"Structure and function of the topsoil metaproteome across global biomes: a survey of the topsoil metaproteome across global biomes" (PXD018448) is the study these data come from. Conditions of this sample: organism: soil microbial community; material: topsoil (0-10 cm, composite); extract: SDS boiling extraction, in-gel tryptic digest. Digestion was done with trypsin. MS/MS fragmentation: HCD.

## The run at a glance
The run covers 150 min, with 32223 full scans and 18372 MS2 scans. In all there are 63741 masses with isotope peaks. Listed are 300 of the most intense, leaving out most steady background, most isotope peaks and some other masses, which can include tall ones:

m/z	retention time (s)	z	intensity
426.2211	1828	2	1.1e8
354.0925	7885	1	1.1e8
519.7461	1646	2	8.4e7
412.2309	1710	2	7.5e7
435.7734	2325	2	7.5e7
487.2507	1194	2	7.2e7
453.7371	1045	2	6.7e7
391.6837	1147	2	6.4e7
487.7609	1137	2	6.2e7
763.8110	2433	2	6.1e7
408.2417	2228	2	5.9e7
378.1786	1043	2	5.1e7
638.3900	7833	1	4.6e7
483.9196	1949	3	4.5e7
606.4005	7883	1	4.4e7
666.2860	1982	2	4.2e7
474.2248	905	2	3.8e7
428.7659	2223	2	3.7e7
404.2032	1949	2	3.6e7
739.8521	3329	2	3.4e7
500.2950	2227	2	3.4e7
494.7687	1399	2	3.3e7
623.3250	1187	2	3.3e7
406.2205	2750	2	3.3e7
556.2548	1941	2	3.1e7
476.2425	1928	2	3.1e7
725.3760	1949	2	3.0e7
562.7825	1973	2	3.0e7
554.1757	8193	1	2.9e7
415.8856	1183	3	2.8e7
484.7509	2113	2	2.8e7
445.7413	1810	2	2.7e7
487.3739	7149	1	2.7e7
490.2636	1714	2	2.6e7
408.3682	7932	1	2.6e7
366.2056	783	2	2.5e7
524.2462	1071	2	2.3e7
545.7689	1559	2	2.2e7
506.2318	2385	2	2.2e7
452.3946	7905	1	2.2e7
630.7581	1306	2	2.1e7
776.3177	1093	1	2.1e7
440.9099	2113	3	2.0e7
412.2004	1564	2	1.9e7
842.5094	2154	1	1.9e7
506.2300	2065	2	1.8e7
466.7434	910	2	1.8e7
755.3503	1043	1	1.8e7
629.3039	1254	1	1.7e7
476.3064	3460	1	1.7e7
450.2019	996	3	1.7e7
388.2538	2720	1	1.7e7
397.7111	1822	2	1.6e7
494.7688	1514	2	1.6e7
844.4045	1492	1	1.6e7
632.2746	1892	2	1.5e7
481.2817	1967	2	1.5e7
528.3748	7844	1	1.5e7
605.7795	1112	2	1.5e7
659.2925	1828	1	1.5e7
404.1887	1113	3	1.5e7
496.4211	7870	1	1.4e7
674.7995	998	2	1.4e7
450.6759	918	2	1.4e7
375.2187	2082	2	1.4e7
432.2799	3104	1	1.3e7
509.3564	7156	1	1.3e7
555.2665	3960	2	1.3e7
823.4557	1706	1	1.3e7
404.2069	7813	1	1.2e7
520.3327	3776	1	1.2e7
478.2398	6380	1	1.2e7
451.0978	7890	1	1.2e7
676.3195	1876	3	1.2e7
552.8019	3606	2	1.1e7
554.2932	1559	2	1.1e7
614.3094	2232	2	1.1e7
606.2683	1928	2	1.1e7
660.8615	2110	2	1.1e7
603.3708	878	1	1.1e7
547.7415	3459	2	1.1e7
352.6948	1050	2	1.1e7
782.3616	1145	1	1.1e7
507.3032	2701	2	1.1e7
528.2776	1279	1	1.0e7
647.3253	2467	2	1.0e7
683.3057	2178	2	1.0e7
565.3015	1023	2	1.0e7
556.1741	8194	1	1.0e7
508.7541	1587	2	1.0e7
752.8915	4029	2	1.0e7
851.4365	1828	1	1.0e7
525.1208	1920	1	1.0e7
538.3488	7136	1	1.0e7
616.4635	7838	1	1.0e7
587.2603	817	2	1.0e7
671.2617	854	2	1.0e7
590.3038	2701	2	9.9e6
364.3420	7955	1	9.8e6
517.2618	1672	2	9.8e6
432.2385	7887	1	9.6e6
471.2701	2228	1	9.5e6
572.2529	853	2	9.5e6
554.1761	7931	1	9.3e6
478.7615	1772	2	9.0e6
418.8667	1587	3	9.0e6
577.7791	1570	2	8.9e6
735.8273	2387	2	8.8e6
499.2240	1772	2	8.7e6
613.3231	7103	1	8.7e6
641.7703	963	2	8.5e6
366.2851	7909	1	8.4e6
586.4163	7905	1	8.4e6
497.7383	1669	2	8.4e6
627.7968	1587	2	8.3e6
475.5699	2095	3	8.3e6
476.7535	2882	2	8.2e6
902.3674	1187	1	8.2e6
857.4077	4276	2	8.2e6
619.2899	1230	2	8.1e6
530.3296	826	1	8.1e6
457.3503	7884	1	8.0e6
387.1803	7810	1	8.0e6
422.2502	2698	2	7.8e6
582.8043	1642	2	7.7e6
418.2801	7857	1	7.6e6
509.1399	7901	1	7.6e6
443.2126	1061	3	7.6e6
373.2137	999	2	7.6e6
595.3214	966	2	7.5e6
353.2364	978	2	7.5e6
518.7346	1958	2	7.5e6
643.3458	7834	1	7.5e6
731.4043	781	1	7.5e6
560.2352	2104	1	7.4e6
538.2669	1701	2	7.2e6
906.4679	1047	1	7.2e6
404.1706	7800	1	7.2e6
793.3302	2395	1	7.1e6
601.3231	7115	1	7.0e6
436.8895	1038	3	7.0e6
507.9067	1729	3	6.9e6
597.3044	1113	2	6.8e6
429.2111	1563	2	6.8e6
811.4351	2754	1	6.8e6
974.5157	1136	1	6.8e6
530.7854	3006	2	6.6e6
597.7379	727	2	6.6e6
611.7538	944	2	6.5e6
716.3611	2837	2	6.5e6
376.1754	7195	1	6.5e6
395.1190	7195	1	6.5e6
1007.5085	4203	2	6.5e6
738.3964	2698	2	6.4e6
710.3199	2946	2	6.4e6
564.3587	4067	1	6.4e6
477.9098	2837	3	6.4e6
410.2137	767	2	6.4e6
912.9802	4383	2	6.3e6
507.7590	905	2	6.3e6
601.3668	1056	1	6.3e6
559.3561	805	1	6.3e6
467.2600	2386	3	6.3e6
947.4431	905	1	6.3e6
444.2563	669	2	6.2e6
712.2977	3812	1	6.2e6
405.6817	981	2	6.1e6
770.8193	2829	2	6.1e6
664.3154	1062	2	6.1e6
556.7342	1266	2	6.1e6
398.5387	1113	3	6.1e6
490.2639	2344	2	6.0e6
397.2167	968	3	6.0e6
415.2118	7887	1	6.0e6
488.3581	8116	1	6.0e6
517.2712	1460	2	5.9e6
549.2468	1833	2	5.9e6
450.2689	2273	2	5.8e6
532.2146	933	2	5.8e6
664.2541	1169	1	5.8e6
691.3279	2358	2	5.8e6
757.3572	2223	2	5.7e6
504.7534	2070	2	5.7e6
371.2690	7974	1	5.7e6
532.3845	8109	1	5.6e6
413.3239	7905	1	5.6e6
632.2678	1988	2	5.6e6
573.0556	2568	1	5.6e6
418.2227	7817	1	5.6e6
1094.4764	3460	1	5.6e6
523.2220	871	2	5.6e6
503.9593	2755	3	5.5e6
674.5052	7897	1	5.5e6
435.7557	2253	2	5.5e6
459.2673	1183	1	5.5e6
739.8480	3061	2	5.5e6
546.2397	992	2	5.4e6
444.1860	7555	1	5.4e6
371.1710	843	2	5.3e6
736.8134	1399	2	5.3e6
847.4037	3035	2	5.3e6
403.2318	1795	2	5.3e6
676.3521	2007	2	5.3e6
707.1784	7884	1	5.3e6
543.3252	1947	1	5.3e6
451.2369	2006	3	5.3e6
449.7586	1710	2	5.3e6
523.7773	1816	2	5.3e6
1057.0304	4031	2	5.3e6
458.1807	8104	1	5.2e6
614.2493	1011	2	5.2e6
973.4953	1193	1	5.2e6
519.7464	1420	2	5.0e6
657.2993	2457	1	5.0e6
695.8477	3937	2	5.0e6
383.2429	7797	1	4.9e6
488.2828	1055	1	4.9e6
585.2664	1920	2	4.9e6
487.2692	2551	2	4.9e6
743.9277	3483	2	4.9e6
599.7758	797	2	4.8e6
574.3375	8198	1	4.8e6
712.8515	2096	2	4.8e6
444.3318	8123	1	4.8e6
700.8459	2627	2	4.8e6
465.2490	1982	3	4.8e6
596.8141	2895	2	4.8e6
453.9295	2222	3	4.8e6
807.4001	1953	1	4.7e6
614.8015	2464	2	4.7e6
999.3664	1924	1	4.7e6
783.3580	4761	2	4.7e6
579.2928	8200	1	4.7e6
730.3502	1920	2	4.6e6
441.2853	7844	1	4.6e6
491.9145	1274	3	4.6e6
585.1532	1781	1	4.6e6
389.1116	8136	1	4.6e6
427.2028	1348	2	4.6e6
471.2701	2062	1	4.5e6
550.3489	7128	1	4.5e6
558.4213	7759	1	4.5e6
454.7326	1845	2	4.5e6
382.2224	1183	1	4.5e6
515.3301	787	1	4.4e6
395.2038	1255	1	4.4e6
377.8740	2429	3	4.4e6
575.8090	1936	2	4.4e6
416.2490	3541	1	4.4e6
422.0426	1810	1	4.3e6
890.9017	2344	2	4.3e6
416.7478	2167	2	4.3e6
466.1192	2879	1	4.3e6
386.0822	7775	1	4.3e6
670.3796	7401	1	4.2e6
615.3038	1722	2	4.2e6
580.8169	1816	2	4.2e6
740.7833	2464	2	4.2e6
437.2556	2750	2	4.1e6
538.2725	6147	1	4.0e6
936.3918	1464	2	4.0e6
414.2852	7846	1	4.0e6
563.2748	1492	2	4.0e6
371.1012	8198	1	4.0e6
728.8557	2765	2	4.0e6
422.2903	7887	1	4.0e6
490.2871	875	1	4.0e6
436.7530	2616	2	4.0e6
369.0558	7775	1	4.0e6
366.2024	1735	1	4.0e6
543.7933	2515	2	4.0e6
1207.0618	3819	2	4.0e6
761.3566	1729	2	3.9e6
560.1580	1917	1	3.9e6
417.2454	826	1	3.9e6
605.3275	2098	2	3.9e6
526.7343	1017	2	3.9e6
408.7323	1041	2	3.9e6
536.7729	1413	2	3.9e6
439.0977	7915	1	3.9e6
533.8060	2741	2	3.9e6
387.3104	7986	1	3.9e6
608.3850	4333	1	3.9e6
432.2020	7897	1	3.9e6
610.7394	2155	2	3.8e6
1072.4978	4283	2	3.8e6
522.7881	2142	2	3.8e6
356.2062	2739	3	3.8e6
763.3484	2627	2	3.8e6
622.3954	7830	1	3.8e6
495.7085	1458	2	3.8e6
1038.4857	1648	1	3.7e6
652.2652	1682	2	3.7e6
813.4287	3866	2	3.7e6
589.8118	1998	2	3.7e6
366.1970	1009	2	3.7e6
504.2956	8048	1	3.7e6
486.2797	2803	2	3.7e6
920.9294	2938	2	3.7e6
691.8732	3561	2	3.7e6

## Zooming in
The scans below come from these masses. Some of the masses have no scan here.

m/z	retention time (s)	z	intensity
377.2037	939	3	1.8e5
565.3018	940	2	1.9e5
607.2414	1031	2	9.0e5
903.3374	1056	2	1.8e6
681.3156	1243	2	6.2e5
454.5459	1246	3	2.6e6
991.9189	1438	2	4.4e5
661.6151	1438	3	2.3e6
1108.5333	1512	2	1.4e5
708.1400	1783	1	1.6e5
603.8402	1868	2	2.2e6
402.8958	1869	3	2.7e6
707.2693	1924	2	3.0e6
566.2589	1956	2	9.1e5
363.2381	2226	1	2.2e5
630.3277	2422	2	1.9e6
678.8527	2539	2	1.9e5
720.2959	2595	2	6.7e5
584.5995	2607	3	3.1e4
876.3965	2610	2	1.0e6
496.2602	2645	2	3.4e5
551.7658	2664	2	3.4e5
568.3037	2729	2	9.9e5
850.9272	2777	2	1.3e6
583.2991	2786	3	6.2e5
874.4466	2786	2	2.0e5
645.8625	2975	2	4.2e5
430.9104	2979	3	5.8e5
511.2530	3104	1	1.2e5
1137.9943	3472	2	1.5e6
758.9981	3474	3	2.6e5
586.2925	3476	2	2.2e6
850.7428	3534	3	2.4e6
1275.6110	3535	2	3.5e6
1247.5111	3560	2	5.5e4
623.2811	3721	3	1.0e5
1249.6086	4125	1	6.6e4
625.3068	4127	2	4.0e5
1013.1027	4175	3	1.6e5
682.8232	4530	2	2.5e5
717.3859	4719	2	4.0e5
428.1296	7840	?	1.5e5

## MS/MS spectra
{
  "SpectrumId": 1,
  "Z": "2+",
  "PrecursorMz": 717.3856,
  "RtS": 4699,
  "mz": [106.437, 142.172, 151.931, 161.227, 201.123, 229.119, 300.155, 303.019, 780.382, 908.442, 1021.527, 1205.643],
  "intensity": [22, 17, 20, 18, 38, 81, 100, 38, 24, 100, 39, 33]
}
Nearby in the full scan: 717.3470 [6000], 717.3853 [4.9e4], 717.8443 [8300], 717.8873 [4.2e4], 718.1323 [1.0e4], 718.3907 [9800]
Best hit: VEALIQETDFLR
Conf.: highly likely, 90%
Not ruled out: none found
Identified fragments:
300.16  b3
908.44  y7
229.12  b2
1021.53  y8
201.12  a2
1205.64  y10
780.38  y6

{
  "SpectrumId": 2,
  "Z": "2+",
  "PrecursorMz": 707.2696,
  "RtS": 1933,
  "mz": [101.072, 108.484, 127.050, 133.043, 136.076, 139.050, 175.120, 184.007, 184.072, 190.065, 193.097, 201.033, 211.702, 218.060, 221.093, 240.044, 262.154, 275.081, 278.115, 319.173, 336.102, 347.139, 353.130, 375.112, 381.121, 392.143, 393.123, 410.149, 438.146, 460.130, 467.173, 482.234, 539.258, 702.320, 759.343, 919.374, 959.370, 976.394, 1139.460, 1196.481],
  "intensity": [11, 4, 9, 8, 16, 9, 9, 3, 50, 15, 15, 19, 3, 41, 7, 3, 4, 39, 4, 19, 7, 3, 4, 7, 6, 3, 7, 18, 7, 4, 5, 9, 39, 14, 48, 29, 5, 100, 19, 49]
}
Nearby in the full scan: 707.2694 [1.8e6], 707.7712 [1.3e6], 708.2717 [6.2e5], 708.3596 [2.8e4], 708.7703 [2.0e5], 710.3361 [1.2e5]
Best hit: GC(cam)GYGC(cam)GYGYGSR
Conf.: almost certain, 99%
Not ruled out: none found
Identified fragments:
976.39  y9
1196.48  y11
759.34  y7
218.06  b2
539.26  y5
275.08  b3
919.37  y8
319.17  y3
1139.46  y10
410.15  a4
136.08  imm. Y
190.07  a2
193.10  int GY-CO
702.32  y6
482.23  y4
175.12  y1
133.04  imm. C(cam)
221.09  int GY
438.15  b4
381.12  int C(cam)GY
959.37  y9-NH3
262.15  y2
278.12  int GYG

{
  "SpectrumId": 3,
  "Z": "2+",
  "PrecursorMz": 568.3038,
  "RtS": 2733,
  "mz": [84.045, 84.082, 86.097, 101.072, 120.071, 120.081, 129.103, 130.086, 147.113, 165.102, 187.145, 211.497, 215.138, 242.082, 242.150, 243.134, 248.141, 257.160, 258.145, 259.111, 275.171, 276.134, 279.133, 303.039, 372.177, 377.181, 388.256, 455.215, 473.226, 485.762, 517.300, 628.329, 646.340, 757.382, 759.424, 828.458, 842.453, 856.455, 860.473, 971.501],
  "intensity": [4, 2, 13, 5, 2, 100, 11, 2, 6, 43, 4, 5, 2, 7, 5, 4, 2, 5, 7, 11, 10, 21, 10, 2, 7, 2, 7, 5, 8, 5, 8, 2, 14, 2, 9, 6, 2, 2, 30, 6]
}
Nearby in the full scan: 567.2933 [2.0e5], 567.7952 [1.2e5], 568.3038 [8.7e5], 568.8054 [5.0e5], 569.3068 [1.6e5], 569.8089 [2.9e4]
Best hit: FQTIEELQK
Conf.: almost certain, 99%
Not ruled out: none found
Identified fragments:
120.08  imm. F
860.47  y7
276.13  b2
646.34  y5
86.10  imm. L/I
129.10  y1-H2O
275.17  y2
759.42  y6
473.23  int TIEE
517.30  y4
388.26  y3
372.18  int IEE
258.15  y2-NH3
147.11  y1
257.16  y2-H2O
242.15  int LQ
485.76  y8-H2O++
101.07  imm. Q
84.05  imm. E-H2O
187.15  int TI-CO
243.13  int IE
628.33  y5-H2O
215.14  int TI
377.18  b3
130.09  y1-NH3
248.14  a2
84.08  imm. K-NH3

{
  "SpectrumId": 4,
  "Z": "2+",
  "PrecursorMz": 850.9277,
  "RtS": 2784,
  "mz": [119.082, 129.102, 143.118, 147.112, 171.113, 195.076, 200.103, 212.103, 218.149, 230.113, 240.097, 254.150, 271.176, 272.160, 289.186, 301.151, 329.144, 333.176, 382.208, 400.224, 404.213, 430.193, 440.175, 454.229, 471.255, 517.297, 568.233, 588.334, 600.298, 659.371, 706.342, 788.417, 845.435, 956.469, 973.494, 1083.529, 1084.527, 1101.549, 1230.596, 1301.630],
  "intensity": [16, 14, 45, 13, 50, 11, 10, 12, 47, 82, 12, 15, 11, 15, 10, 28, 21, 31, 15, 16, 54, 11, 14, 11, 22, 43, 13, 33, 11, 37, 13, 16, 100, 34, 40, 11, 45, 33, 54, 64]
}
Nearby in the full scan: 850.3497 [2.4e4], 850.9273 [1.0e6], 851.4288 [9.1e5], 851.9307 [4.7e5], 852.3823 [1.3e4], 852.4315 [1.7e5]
Best hit: AVTQAEQQGEAALADAK
Conf.: almost certain, 99%
Not ruled out: none found
Identified fragments:
845.44  y9
230.11  int TQ
1301.63  y13
404.21  y4
1230.60  y12
171.11  b2
218.15  y2
143.12  a2
1084.53  y11-NH3
517.30  y5
973.49  y10
659.37  y7
956.47  y10-NH3
588.33  y6
1101.55  y11
333.18  y3
301.15  int TQA
471.26  b5
329.14  int QAE
788.42  y8
382.21  b4-H2O
254.15  b3-H2O
272.16  b3
129.10  y1-H2O
706.34  y14-H2O++
147.11  y1
212.10  int TQ-H2O
454.23  b5-NH3
430.19  int TQAE
600.30  b6
200.10  int QA

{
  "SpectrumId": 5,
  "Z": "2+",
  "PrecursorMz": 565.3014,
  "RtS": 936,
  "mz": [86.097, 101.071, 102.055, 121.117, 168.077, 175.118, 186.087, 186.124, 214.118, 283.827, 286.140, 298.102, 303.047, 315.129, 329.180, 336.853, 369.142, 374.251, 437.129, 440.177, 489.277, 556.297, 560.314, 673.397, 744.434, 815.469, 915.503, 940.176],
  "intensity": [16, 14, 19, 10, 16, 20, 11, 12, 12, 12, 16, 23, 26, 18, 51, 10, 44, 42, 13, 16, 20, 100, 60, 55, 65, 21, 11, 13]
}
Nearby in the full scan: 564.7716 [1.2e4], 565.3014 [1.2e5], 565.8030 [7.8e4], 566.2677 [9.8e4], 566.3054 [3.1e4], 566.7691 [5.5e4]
Best hit: QGEAALADAKR
Conf.: almost certain, 99%
Not ruled out: none found
Identified fragments:
556.30  p-H2O++
744.43  y7
560.31  y5
673.40  y6
369.14  b4-NH3
374.25  y3
298.10  b3-NH3
815.47  y8
489.28  y4
175.12  y1
102.06  imm. E
315.13  b3
86.10  imm. L/I
168.08  b2-H2O
440.18  b5-NH3
101.07  a1
186.09  b2

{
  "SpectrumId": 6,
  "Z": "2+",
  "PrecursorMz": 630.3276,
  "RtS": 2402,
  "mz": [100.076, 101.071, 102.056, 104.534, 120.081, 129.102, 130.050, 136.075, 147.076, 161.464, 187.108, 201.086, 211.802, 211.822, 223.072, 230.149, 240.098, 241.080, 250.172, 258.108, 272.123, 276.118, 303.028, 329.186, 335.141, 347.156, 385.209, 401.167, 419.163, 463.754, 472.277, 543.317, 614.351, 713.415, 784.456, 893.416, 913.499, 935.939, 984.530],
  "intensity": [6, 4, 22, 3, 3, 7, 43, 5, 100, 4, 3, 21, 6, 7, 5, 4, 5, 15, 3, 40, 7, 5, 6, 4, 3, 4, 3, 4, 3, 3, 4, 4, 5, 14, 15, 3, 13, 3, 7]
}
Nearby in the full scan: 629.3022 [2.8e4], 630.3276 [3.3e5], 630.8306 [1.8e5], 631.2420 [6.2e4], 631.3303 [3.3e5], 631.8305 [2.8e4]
Best hit: TKLEAAVAEAEQ
Conf.: almost certain, 99%
Not ruled out: none found
Identified fragments:
147.08  y1
130.05  y1-NH3
258.11  y2-H2O
102.06  imm. E
201.09  int EA
784.46  b8
713.42  b7
913.50  b9
272.12  int EAA
984.53  b10
276.12  y2
614.35  b6
230.15  b2
543.32  b5
101.07  imm. Q
347.16  y3
472.28  b4
401.17  int AEAE
385.21  int LEAA

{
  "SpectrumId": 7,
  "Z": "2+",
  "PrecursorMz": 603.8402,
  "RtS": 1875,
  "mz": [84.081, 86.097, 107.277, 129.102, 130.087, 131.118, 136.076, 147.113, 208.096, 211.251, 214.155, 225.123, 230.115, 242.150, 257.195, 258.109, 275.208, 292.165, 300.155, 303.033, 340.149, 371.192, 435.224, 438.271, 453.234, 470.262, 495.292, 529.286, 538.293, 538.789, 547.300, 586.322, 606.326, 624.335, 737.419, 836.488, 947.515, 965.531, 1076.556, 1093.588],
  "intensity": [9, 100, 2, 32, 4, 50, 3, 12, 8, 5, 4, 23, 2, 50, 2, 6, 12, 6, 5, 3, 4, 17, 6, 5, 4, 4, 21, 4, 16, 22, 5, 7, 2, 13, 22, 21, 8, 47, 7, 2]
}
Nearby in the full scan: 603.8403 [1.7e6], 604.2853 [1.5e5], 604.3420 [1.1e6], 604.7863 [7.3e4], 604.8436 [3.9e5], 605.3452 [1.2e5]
Best hit: LQEVLEGYKK
Conf.: almost certain, 99%
Not ruled out: none found
Identified fragments:
86.10  imm. L/I
242.15  b2
965.53  y8
129.10  y1-H2O
225.12  b2-NH3
737.42  y6
538.79  y9-NH3++
836.49  y7
495.29  y4
371.19  b3
538.29  y9-H2O++
624.34  y5
275.21  y2
147.11  y1
84.08  imm. K-NH3
947.52  y8-H2O
1076.56  y9-NH3
258.11  int QE
292.17  int YK
547.30  y9++
438.27  y3
300.16  int LEG
214.16  a2
130.09  y1-NH3
470.26  b4
453.23  b4-NH3
136.08  imm. Y
230.12  int QE-CO
1093.59  y9
257.20  y2-H2O
606.33  y5-H2O

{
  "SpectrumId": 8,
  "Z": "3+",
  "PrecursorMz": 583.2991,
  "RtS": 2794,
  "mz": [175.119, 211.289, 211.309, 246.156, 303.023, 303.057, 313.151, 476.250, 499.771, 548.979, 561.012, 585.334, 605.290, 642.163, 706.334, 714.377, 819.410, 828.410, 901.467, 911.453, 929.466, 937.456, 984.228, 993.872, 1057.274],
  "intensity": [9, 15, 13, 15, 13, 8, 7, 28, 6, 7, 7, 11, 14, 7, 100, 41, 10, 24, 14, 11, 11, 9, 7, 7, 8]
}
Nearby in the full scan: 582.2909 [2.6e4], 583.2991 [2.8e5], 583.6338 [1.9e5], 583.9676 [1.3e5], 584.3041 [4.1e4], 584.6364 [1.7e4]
Best hit: LRDSLENTLTETEAR
Conf.: almost certain, 99%
Not ruled out: none found
Identified fragments:
706.33  y6
714.38  b6
476.25  y4
828.41  b7
246.16  y2
605.29  y5
901.47  a8
929.47  b8
585.33  b5
911.45  b8-H2O
819.41  y7
175.12  y1

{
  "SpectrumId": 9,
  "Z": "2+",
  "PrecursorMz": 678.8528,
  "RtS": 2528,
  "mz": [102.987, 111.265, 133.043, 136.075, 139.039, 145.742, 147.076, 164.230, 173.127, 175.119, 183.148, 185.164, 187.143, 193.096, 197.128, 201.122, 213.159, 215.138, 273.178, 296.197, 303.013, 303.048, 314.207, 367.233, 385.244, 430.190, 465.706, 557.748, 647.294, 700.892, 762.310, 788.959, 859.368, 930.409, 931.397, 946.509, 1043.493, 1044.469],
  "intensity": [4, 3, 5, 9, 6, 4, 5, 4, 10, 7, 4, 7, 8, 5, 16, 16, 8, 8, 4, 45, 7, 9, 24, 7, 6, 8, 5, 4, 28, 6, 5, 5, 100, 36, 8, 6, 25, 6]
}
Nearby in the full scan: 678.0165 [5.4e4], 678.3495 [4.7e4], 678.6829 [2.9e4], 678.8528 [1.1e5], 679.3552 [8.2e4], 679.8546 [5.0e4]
Best hit: ITVLAPDSC(cam)QPR
Conf.: almost certain, 99%
Not ruled out: none found
Identified fragments:
859.37  y7
296.20  b3-H2O
930.41  y8
647.29  y5
1043.49  y9
314.21  b3
197.13  b2-H2O
201.12  int TV
173.13  int TV-CO
187.14  a2
213.16  int VL
215.14  b2
430.19  y7++
175.12  y1
185.16  int VL-CO
385.24  int TVLA
762.31  y6
465.71  y8++
133.04  imm. C(cam)

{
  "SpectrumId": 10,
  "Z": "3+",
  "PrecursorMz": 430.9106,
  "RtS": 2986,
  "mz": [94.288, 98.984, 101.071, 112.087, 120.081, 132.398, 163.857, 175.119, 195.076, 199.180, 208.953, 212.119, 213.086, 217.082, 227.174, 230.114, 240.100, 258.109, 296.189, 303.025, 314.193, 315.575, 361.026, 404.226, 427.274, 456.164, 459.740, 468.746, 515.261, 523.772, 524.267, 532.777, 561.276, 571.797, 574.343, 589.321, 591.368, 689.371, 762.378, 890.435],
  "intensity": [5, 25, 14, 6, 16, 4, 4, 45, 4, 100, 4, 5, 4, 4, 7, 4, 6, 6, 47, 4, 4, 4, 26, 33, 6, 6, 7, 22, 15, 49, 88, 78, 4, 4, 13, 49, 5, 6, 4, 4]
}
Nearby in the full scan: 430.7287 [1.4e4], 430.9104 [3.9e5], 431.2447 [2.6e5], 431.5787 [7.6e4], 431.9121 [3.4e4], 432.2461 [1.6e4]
Best hit: LIQETDFLRR
Conf.: almost certain, 99%
Not ruled out: none found
Identified fragments:
199.18  a2
524.27  y8-NH3++
532.78  y8++
589.32  y9++
523.77  y8-H2O++
296.19  y4++
175.12  y1
404.23  y6++
468.75  y7++
120.08  imm. F
101.07  imm. Q
574.34  y4-NH3
227.17  b2
459.74  y7-H2O++
427.27  y3-NH3
689.37  y5-NH3
112.09  imm. R-NH3
258.11  int QE
591.37  y4
217.08  int TD
314.19  y2-NH3
230.11  int QE-CO

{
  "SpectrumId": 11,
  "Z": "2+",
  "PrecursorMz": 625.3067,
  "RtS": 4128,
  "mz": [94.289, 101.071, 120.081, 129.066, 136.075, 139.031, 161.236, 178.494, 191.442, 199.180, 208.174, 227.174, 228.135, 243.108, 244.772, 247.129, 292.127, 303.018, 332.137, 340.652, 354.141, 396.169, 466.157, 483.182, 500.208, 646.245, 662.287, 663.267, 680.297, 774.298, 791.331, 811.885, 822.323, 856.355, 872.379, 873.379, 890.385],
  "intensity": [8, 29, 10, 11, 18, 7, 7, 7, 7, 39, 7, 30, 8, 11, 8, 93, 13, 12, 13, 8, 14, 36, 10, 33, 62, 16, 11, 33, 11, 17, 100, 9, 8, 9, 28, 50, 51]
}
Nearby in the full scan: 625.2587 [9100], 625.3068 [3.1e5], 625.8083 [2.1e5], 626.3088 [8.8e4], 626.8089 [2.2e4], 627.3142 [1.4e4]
Best hit: QNQEYQVLLD
Conf.: almost certain, 99%
Not ruled out: none found
Identified fragments:
791.33  b6
247.13  y2
500.21  b4
873.38  b7-NH3
199.18  int LL-CO
483.18  b4-NH3
663.27  b5
227.17  int LL
101.07  a1
872.38  b7-H2O
136.08  imm. Y
774.30  b6-NH3
646.25  b5-NH3
354.14  b3-NH3
292.13  int YQ
243.11  b2
228.14  int QV

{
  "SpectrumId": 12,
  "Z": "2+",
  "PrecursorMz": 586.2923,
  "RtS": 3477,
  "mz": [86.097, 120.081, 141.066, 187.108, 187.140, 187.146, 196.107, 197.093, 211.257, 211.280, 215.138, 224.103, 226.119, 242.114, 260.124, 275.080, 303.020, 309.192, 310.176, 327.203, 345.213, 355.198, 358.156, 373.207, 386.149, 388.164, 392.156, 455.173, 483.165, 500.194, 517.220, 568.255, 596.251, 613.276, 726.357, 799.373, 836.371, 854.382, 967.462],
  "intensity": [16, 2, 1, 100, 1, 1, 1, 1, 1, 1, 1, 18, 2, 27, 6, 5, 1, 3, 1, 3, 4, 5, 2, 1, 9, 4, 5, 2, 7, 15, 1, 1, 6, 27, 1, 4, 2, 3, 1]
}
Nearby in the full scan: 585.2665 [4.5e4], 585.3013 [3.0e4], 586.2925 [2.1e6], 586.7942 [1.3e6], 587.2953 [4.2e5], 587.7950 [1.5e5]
Best hit: GTTLPGAC(cam)NIPA
Conf.: more likely than not, 70%
Not ruled out: none found
Identified fragments:
187.11  y2
242.11  b3-H2O
613.28  int PGAC(cam)NI
86.10  imm. L/I
500.19  int PGAC(cam)N
386.15  int PGAC(cam)
260.12  b3
355.20  b4-H2O
275.08  int C(cam)N
388.16  int C(cam)NI
345.21  a4
799.37  y8
854.38  b9-H2O
226.12  int PGA
187.15  int TL-CO
373.21  b4
967.46  b10-H2O
215.14  int TL
141.07  b2-H2O

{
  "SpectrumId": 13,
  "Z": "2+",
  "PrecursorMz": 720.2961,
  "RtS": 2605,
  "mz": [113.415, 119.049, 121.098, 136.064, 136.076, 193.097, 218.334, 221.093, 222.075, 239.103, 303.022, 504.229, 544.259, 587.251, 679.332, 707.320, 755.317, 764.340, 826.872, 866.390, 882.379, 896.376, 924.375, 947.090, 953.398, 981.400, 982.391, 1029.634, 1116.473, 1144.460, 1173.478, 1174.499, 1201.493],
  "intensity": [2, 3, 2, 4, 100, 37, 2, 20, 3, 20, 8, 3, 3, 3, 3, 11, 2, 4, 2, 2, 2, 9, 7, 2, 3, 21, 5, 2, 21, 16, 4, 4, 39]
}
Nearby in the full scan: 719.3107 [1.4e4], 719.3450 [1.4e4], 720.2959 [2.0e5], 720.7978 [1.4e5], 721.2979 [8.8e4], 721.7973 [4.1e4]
Best hit: RLGC(cam)GYGC(cam)GYGYG
Conf.: almost certain, 99%
Not ruled out: none found
Identified fragments:
136.08  imm. Y
1201.49  b11
981.40  b9
221.09  y2-H2O
239.10  y2
1144.46  b10
707.32  b6
896.38  a8
924.38  b8
764.34  b7
1173.48  a11
953.40  a9
544.26  b5
679.33  a6

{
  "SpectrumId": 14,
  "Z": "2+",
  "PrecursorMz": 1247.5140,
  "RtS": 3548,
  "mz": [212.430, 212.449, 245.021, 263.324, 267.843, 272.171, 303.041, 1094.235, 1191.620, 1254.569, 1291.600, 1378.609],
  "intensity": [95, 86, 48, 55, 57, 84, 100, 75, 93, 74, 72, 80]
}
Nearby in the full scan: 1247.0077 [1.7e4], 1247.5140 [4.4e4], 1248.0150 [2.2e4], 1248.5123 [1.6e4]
Best hit: M(ox)TGSC(cam)C(cam)GPTFSSLSC(cam)GGGC(cam)LQPR as its M+1 isotope
Conf.: about even, 40%
Not ruled out: MTGSC(cam)C(cam)GP(ox)TFSSLSC(cam)GGGC(cam)LQPR as its M+1 isotope (less likely, 15%)
Identified fragments, taking the likeliest candidate:
272.17  y2
1378.61  y13
1291.60  y12

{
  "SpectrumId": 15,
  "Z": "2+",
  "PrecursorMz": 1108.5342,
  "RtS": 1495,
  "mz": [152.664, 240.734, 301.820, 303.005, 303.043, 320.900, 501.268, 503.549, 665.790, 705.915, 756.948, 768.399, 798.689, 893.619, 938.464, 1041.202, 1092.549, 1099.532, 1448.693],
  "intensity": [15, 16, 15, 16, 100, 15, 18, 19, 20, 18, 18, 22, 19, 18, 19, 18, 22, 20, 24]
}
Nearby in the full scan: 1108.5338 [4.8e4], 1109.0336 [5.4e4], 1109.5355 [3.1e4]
Best hit: GETGPAGRP(ox)GEVGPP(ox)GPP(ox)GPAGEK
Conf.: less likely, 35%
Not ruled out: none found
Identified fragments:
1448.69  b16
768.40  y8
1092.55  y12
1099.53  p-H2O++
938.46  y10
501.27  y5

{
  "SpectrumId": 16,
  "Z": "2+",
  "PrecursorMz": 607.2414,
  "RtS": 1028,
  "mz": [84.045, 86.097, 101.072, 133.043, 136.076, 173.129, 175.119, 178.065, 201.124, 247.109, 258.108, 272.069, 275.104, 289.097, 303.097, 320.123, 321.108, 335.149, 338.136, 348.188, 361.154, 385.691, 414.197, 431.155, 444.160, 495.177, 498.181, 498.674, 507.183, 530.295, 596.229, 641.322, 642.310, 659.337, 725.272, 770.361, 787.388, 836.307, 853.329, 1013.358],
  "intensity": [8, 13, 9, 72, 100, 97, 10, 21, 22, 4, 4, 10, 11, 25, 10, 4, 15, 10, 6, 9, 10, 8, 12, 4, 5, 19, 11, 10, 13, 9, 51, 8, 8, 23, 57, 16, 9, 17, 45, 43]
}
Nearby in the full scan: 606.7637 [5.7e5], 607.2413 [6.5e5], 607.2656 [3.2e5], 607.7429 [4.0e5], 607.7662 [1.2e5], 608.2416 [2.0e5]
Best hit: SLC(cam)QETC(cam)C(cam)R
Conf.: almost certain, 99%
Not ruled out: none found
Identified fragments:
173.13  a2
133.04  imm. C(cam)
725.27  y5
596.23  y4
853.33  y6
1013.36  y7
289.10  int C(cam)Q
201.12  b2
495.18  y3
836.31  y6-NH3
86.10  imm. L/I
507.18  y7++
498.18  y7-H2O++
498.67  y7-NH3++
175.12  y1
361.15  b3
335.15  y2
101.07  imm. Q
84.05  imm. E-H2O
258.11  int QE

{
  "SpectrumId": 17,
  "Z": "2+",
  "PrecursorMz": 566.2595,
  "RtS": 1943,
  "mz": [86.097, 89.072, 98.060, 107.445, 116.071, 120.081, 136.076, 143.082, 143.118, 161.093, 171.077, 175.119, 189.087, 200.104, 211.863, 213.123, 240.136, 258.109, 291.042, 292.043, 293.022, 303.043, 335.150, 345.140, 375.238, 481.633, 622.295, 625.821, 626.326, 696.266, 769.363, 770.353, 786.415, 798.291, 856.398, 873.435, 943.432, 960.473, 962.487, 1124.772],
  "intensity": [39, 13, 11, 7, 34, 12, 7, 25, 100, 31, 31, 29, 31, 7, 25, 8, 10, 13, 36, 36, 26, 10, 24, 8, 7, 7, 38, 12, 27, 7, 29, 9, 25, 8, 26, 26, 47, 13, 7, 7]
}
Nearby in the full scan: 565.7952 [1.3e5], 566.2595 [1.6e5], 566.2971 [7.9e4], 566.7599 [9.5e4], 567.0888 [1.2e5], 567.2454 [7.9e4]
Best hit: STSSFSC(cam)LSR
Conf.: highly likely, 95%
Not ruled out: none found
Identified fragments:
943.43  y8
86.10  imm. L/I
622.30  y5
161.09  a2
189.09  b2
171.08  b2-H2O
769.36  y6
175.12  y1
856.40  y7
258.11  b3-H2O
120.08  imm. F
345.14  b4-H2O
375.24  y3

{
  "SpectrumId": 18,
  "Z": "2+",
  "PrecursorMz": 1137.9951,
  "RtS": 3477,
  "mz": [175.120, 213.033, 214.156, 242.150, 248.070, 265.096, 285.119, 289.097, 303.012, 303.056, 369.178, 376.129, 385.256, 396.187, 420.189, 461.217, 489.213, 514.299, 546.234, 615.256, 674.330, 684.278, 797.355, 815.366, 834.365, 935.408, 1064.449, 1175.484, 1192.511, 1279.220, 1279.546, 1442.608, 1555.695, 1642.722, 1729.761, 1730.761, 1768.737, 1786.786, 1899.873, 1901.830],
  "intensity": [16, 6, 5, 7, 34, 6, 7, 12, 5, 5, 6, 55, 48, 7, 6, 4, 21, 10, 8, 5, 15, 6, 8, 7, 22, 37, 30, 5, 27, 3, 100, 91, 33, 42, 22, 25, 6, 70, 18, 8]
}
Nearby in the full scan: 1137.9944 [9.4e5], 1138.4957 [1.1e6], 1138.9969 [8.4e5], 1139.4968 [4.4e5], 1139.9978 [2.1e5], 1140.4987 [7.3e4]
Best hit: SC(cam)QLGSSLYSQETC(cam)C(cam)EPIR
Conf.: almost certain, 99%
Not ruled out: none found
Identified fragments:
1279.55  y10
1442.61  y11
1786.79  y15
376.13  b3
385.26  y3
1642.72  y13
935.41  y7
248.07  b2
1555.70  y12
1064.45  y8
1192.51  y9
1730.76  y14 isotope
834.37  y6
1729.76  y14
489.21  b4
1899.87  y16
175.12  y1
674.33  y5
289.10  int C(cam)Q
514.30  y4
546.23  b5
242.15  int QL
815.37  b8-H2O
615.26  b6-H2O
1175.48  y9-NH3
214.16  int QL-CO
461.22  a4

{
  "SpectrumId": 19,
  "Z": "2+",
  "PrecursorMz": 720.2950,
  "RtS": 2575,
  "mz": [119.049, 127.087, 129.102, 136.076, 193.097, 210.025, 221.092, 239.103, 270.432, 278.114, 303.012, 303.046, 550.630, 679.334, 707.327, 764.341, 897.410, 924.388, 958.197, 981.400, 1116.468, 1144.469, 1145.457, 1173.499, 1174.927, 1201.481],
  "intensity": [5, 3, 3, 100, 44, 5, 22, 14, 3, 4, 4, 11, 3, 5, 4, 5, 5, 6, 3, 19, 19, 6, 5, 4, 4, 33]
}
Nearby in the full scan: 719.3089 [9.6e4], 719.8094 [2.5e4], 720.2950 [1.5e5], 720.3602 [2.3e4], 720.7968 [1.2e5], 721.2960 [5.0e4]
Same precursor as scan 13. The peaks in common include scan 13's b6, b7, b8, b9, b10, b11 and y2.
Best hit: RLGC(cam)GYGC(cam)GYGYG
Conf.: almost certain, 99%
Not ruled out: none found
Identified fragments:
136.08  imm. Y
1201.48  b11
221.09  y2-H2O
981.40  b9
1116.47  a10
239.10  y2
1144.47  b10
924.39  b8
679.33  a6
764.34  b7
278.11  y3-H2O
707.33  b6

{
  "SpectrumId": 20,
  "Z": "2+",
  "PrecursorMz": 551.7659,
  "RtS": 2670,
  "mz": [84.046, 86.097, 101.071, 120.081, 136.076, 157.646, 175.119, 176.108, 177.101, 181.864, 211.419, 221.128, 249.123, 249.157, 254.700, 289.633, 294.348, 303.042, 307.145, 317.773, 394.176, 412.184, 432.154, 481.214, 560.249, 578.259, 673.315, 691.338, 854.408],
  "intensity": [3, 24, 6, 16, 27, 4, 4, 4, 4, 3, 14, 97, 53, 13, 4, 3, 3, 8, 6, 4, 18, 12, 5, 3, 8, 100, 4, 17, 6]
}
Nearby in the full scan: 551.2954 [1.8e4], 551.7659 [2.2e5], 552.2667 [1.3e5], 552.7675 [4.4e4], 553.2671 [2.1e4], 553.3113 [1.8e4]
Best hit: TFYIPSSC(cam)K
Conf.: almost certain, 99%
Not ruled out: none found
Identified fragments:
578.26  y5
221.13  a2
249.12  b2
136.08  imm. Y
86.10  imm. L/I
394.18  y3
691.34  y6
120.08  imm. F
412.18  b3
560.25  y5-H2O
854.41  y7
307.15  y2
432.15  int PSSC(cam)
289.63  y5++

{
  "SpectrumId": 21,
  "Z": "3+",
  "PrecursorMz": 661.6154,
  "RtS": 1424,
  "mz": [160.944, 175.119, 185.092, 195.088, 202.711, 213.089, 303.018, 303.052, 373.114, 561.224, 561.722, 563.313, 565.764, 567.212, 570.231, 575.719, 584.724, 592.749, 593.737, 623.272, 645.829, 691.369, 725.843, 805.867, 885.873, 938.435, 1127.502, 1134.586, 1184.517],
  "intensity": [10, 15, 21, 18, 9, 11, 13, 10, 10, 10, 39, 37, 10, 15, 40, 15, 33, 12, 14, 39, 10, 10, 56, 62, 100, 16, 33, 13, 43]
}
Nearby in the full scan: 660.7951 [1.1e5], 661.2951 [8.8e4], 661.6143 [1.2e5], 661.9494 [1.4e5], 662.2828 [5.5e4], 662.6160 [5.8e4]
Best hit: DPC(cam)C(cam)C(cam)RPVSC(cam)QTTVSR
Conf.: almost certain, 99%
Not ruled out: none found
Identified fragments:
885.87  y14++
805.87  y13++
725.84  y12++
623.27  y15+++
563.31  y5
185.09  a2
938.44  y8
175.12  y1
213.09  b2
373.11  b3
691.37  y6
645.83  y11++

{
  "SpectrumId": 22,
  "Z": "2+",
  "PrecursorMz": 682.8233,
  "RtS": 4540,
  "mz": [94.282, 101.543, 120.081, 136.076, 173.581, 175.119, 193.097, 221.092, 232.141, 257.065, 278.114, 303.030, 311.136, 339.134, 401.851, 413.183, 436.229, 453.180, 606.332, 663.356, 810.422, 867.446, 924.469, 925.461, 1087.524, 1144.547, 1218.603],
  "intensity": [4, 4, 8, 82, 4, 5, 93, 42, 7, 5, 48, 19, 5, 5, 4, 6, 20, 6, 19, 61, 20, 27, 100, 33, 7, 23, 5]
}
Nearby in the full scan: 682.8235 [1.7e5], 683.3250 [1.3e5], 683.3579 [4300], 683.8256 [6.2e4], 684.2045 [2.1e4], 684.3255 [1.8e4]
Best hit: GYGYGGFGGLGFGR
Conf.: almost certain, 99%
Not ruled out: none found
Identified fragments:
924.47  y10
193.10  a2
136.08  imm. Y
663.36  y7
278.11  b3
221.09  b2
867.45  y9
1144.55  y12
436.23  y4
810.42  y8
606.33  y6
120.08  imm. F
232.14  y2
1087.52  y11
175.12  y1

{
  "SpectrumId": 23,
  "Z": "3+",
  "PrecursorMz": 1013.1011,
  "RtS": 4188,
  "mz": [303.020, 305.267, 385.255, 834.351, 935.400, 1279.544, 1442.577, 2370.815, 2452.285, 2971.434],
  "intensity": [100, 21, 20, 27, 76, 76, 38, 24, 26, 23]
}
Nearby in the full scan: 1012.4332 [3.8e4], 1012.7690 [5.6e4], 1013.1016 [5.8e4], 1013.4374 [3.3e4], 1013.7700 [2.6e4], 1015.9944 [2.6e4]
Best hit: TDLC(cam)SPSSC(cam)QLGSSLYSQETC(cam)C(cam)EPIR as its M+2 isotope
Conf.: about even, 60%
Not ruled out: none found
Identified fragments:
1279.54  y10
935.40  y7
1442.58  y11
834.35  y6
385.26  y3

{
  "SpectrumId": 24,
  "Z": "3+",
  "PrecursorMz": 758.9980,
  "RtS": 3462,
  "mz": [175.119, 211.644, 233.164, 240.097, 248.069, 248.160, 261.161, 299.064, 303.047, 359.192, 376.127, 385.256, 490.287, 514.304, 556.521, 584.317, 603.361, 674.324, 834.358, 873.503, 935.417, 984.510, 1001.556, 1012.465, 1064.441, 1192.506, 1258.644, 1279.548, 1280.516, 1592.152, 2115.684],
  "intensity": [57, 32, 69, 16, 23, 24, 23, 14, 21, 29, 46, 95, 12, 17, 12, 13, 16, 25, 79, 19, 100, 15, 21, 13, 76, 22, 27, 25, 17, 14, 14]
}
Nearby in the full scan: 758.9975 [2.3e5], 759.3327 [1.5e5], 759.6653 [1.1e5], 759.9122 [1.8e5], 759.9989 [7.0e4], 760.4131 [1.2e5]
The same neutral mass as scan 18, at another charge and at about the same time. Shared peaks include that scan's y3, y4, y5, y6, y7, y8, y9 and y10.
Best hit: SC(cam)QLGSSLYSQETC(cam)C(cam)EPIR
Conf.: almost certain, 99%
Not ruled out: none found
Identified fragments:
935.42  y7
385.26  y3
834.36  y6
1064.44  y8
175.12  y1
376.13  b3
1279.55  y10
674.32  y5
248.07  b2
1192.51  y9
514.30  y4

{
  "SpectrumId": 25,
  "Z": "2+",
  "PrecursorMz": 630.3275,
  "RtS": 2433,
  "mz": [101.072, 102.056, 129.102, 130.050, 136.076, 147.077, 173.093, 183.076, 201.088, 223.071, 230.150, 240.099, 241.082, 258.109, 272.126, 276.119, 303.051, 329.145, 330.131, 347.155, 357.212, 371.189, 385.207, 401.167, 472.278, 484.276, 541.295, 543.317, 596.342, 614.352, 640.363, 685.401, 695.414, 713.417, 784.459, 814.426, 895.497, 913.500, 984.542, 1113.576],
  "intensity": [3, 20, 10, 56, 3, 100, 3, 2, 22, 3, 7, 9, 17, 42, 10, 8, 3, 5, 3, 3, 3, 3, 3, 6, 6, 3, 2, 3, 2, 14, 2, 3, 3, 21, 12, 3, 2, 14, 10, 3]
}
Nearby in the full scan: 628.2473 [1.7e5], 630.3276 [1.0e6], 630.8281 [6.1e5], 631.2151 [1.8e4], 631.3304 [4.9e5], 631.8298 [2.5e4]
Same precursor as scan 6. Shared peaks include scan 6's b6, b7, b8, b9, b10, y1, y2 and y3.
Best hit: TKLEAAVAEAEQ
Conf.: almost certain, 99%
Not ruled out: none found
Identified fragments:
147.08  y1
130.05  y1-NH3
258.11  y2-H2O
201.09  int EA
713.42  b7
102.06  imm. E
614.35  b6
913.50  b9
784.46  b8
272.13  int EAA
984.54  b10
276.12  y2
230.15  b2
472.28  b4
401.17  int AEAE
329.15  y3-H2O
101.07  imm. Q
173.09  int EA-CO
330.13  y3-NH3
695.41  b7-H2O
543.32  b5
1113.58  b11
357.21  b7++
347.16  y3
385.21  int LEAA
596.34  b6-H2O
895.50  b9-H2O
183.08  int EA-H2O

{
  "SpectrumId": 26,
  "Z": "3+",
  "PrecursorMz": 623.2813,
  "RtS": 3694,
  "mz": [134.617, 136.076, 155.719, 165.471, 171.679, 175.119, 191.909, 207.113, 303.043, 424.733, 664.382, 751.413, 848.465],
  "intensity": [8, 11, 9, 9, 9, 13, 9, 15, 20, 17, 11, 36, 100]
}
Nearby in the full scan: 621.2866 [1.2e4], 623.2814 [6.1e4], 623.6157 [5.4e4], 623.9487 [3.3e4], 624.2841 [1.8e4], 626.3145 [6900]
Best hit: YSGSSC(cam)GSSFPSNLVYR
Conf.: highly likely, 90%
Not ruled out: none found
Identified fragments:
848.47  y7
751.41  y6
424.73  y7++
175.12  y1
664.38  y5
136.08  imm. Y

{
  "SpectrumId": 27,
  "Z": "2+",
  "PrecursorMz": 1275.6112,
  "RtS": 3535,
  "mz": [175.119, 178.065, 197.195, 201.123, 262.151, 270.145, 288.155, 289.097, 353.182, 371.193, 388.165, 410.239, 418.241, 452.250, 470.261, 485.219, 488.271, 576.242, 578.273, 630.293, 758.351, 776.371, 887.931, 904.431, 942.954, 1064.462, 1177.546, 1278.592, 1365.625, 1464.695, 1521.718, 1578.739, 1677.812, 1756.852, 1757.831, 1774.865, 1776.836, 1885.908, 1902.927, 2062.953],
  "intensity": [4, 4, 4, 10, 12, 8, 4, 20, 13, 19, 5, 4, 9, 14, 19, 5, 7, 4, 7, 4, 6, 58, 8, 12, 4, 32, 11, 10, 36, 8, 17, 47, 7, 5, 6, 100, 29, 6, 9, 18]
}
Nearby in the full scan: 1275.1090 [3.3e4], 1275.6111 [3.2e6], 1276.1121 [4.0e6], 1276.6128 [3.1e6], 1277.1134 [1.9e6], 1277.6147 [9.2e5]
Best hit: SISTVC(cam)QPVGGVSTIC(cam)QPTC(cam)GVSR
Conf.: almost certain, 99%
Not ruled out: none found
Identified fragments:
1578.74  y15
1365.63  y12
1064.46  y9
289.10  int C(cam)Q
470.26  b5-H2O
371.19  b4-H2O
2062.95  y19
1521.72  y14
904.43  y8
262.15  y2
1177.55  y10
201.12  b2
1278.59  y11
1902.93  y18
418.24  y4
270.15  b3-H2O
1464.70  y13
887.93  y17++
578.27  y5
1677.81  y16
488.27  b5
758.35  b7-H2O
1757.83  b17-NH3
388.17  int VC(cam)Q
485.22  int VC(cam)QP
1756.85  b17-H2O
175.12  y1
410.24  int PVGGV
288.16  b3
630.29  b6-H2O
942.95  y18-H2O++

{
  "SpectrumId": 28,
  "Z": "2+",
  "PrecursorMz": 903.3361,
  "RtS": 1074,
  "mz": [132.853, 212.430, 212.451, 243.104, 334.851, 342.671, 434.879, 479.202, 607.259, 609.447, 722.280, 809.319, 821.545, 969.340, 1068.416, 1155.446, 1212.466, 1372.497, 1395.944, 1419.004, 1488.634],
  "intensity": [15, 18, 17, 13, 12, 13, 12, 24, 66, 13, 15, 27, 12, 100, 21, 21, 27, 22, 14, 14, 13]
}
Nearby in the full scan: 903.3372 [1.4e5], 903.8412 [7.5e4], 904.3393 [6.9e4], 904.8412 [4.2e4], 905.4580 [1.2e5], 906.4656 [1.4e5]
Best hit: VSSC(cam)C(cam)GSVC(cam)SDQSC(cam)GR
Conf.: almost certain, 99%
Not ruled out: none found
Identified fragments:
969.34  y8
607.26  y5
809.32  y7
1212.47  y11
479.20  y4
1372.50  y12
1155.45  y10
1068.42  y9
722.28  y6

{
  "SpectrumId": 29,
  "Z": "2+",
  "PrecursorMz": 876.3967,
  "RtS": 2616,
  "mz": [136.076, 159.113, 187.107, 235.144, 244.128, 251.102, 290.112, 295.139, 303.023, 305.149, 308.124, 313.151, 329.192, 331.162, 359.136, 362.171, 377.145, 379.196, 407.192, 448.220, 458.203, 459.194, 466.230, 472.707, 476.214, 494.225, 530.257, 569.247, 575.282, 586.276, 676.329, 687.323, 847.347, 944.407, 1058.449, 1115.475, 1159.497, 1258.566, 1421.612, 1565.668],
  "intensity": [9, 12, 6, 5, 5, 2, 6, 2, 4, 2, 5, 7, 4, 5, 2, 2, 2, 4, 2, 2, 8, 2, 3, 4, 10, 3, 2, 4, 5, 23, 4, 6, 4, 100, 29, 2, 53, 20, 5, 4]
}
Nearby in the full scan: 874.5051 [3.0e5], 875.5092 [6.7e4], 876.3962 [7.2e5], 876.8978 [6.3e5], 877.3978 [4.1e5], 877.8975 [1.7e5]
Best hit: SVGSYVTNPC(cam)TPC(cam)GPR
Conf.: almost certain, 99%
Not ruled out: none found
Identified fragments:
944.41  y8
1159.50  y10
1058.45  y9
586.28  y5
1258.57  y11
159.11  a2
476.21  b5-H2O
136.08  imm. Y
313.15  b4-H2O
187.11  b2
687.32  y6
290.11  int GSY-H2O
244.13  b3
308.12  int GSY
331.16  b4
575.28  b6-H2O
847.35  y7
472.71  y8++
329.19  y3
1565.67  y14
676.33  b7-H2O
569.25  y5-NH3
466.23  a5
494.23  b5
407.19  int VGSY
359.14  int PC(cam)T
251.10  int SY

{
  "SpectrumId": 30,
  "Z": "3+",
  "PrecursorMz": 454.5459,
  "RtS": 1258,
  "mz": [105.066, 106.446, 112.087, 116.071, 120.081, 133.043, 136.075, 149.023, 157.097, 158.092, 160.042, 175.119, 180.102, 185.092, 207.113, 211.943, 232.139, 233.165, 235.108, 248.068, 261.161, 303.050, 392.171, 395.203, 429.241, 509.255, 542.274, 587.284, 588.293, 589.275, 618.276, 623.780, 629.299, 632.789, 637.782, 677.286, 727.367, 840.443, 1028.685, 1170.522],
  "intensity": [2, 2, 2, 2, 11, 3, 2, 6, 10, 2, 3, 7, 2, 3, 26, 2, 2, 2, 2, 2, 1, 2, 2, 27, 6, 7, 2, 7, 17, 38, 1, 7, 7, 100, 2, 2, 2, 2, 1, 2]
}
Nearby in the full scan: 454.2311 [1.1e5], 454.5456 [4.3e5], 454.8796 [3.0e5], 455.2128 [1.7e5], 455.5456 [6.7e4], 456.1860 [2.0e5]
Best hit: PSC(cam)C(cam)LRPVC(cam)GR
Conf.: almost certain, 99%
Not ruled out: none found
Identified fragments:
632.79  y10++
589.28  y9++
588.29  y5
157.10  a2
509.26  y8++
175.12  y1
623.78  y10-H2O++
429.24  y7++
133.04  imm. C(cam)
185.09  b2
840.44  y7-NH3
112.09  imm. R-NH3
727.37  y6-NH3
232.14  y2
392.17  y3
158.09  y1-NH3
248.07  int SC(cam)

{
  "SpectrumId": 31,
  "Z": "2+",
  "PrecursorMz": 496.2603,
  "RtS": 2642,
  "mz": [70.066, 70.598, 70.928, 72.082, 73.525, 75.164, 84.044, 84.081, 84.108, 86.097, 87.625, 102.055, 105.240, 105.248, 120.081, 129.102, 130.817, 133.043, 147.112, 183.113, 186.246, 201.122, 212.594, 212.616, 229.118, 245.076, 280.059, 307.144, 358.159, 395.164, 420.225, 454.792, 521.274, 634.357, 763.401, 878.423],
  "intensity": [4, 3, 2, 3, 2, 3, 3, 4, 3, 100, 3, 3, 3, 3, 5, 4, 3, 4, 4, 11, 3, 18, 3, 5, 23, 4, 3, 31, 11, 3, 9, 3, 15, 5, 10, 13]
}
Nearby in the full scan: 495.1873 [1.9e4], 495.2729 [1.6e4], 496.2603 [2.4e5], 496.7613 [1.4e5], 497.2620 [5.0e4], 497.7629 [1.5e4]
Best hit: LDELTLC(cam)K
Conf.: almost certain, 99%
Not ruled out: none found
Identified fragments:
86.10  imm. L/I
307.14  y2
229.12  b2
201.12  a2
521.27  y4
878.42  y7
358.16  b3
763.40  y6
420.23  y3
634.36  y5
147.11  y1
84.08  imm. K-NH3
129.10  y1-H2O
133.04  imm. C(cam)
245.08  int DE
84.04  imm. E-H2O
102.06  imm. E

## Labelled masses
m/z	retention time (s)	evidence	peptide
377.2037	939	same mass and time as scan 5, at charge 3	QGEAALADAKR
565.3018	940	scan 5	QGEAALADAKR
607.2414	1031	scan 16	SLC(cam)QETC(cam)C(cam)R
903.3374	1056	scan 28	VSSC(cam)C(cam)GSVC(cam)SDQSC(cam)GR
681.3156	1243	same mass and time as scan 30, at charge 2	PSC(cam)C(cam)LRPVC(cam)GR
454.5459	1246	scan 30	PSC(cam)C(cam)LRPVC(cam)GR
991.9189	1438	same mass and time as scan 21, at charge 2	DPC(cam)C(cam)C(cam)RPVSC(cam)QTTVSR
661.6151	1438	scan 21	DPC(cam)C(cam)C(cam)RPVSC(cam)QTTVSR
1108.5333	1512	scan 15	GETGPAGRP(ox)GEVGPP(ox)GPP(ox)GPAGEK (only a guess)
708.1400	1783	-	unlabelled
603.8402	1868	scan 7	LQEVLEGYKK
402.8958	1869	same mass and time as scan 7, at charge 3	LQEVLEGYKK
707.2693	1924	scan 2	GC(cam)GYGC(cam)GYGYGSR
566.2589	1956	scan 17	STSSFSC(cam)LSR
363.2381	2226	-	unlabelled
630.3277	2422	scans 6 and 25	TKLEAAVAEAEQ
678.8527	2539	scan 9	ITVLAPDSC(cam)QPR
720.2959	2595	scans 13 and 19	RLGC(cam)GYGC(cam)GYGYG
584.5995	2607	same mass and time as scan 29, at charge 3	SVGSYVTNPC(cam)TPC(cam)GPR
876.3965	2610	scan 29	SVGSYVTNPC(cam)TPC(cam)GPR
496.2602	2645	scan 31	LDELTLC(cam)K
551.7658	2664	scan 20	TFYIPSSC(cam)K
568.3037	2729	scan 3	FQTIEELQK
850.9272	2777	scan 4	AVTQAEQQGEAALADAK
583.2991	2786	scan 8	LRDSLENTLTETEAR
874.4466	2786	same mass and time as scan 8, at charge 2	LRDSLENTLTETEAR
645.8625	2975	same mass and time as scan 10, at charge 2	LIQETDFLRR
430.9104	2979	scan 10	LIQETDFLRR
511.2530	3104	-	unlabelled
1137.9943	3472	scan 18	SC(cam)QLGSSLYSQETC(cam)C(cam)EPIR
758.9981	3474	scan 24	SC(cam)QLGSSLYSQETC(cam)C(cam)EPIR
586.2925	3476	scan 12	GTTLPGAC(cam)NIPA (uncertain)
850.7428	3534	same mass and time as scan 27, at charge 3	SISTVC(cam)QPVGGVSTIC(cam)QPTC(cam)GVSR
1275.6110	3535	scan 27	SISTVC(cam)QPVGGVSTIC(cam)QPTC(cam)GVSR
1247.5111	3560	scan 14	M(ox)TGSC(cam)C(cam)GPTFSSLSC(cam)GGGC(cam)LQPR as its M+1 isotope (only a guess)
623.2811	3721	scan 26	YSGSSC(cam)GSSFPSNLVYR
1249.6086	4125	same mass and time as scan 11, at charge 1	QNQEYQVLLD
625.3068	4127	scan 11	QNQEYQVLLD
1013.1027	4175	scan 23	TDLC(cam)SPSSC(cam)QLGSSLYSQETC(cam)C(cam)EPIR as its M+2 isotope (uncertain)
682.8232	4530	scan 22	GYGYGGFGGLGFGR
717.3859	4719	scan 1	VEALIQETDFLR
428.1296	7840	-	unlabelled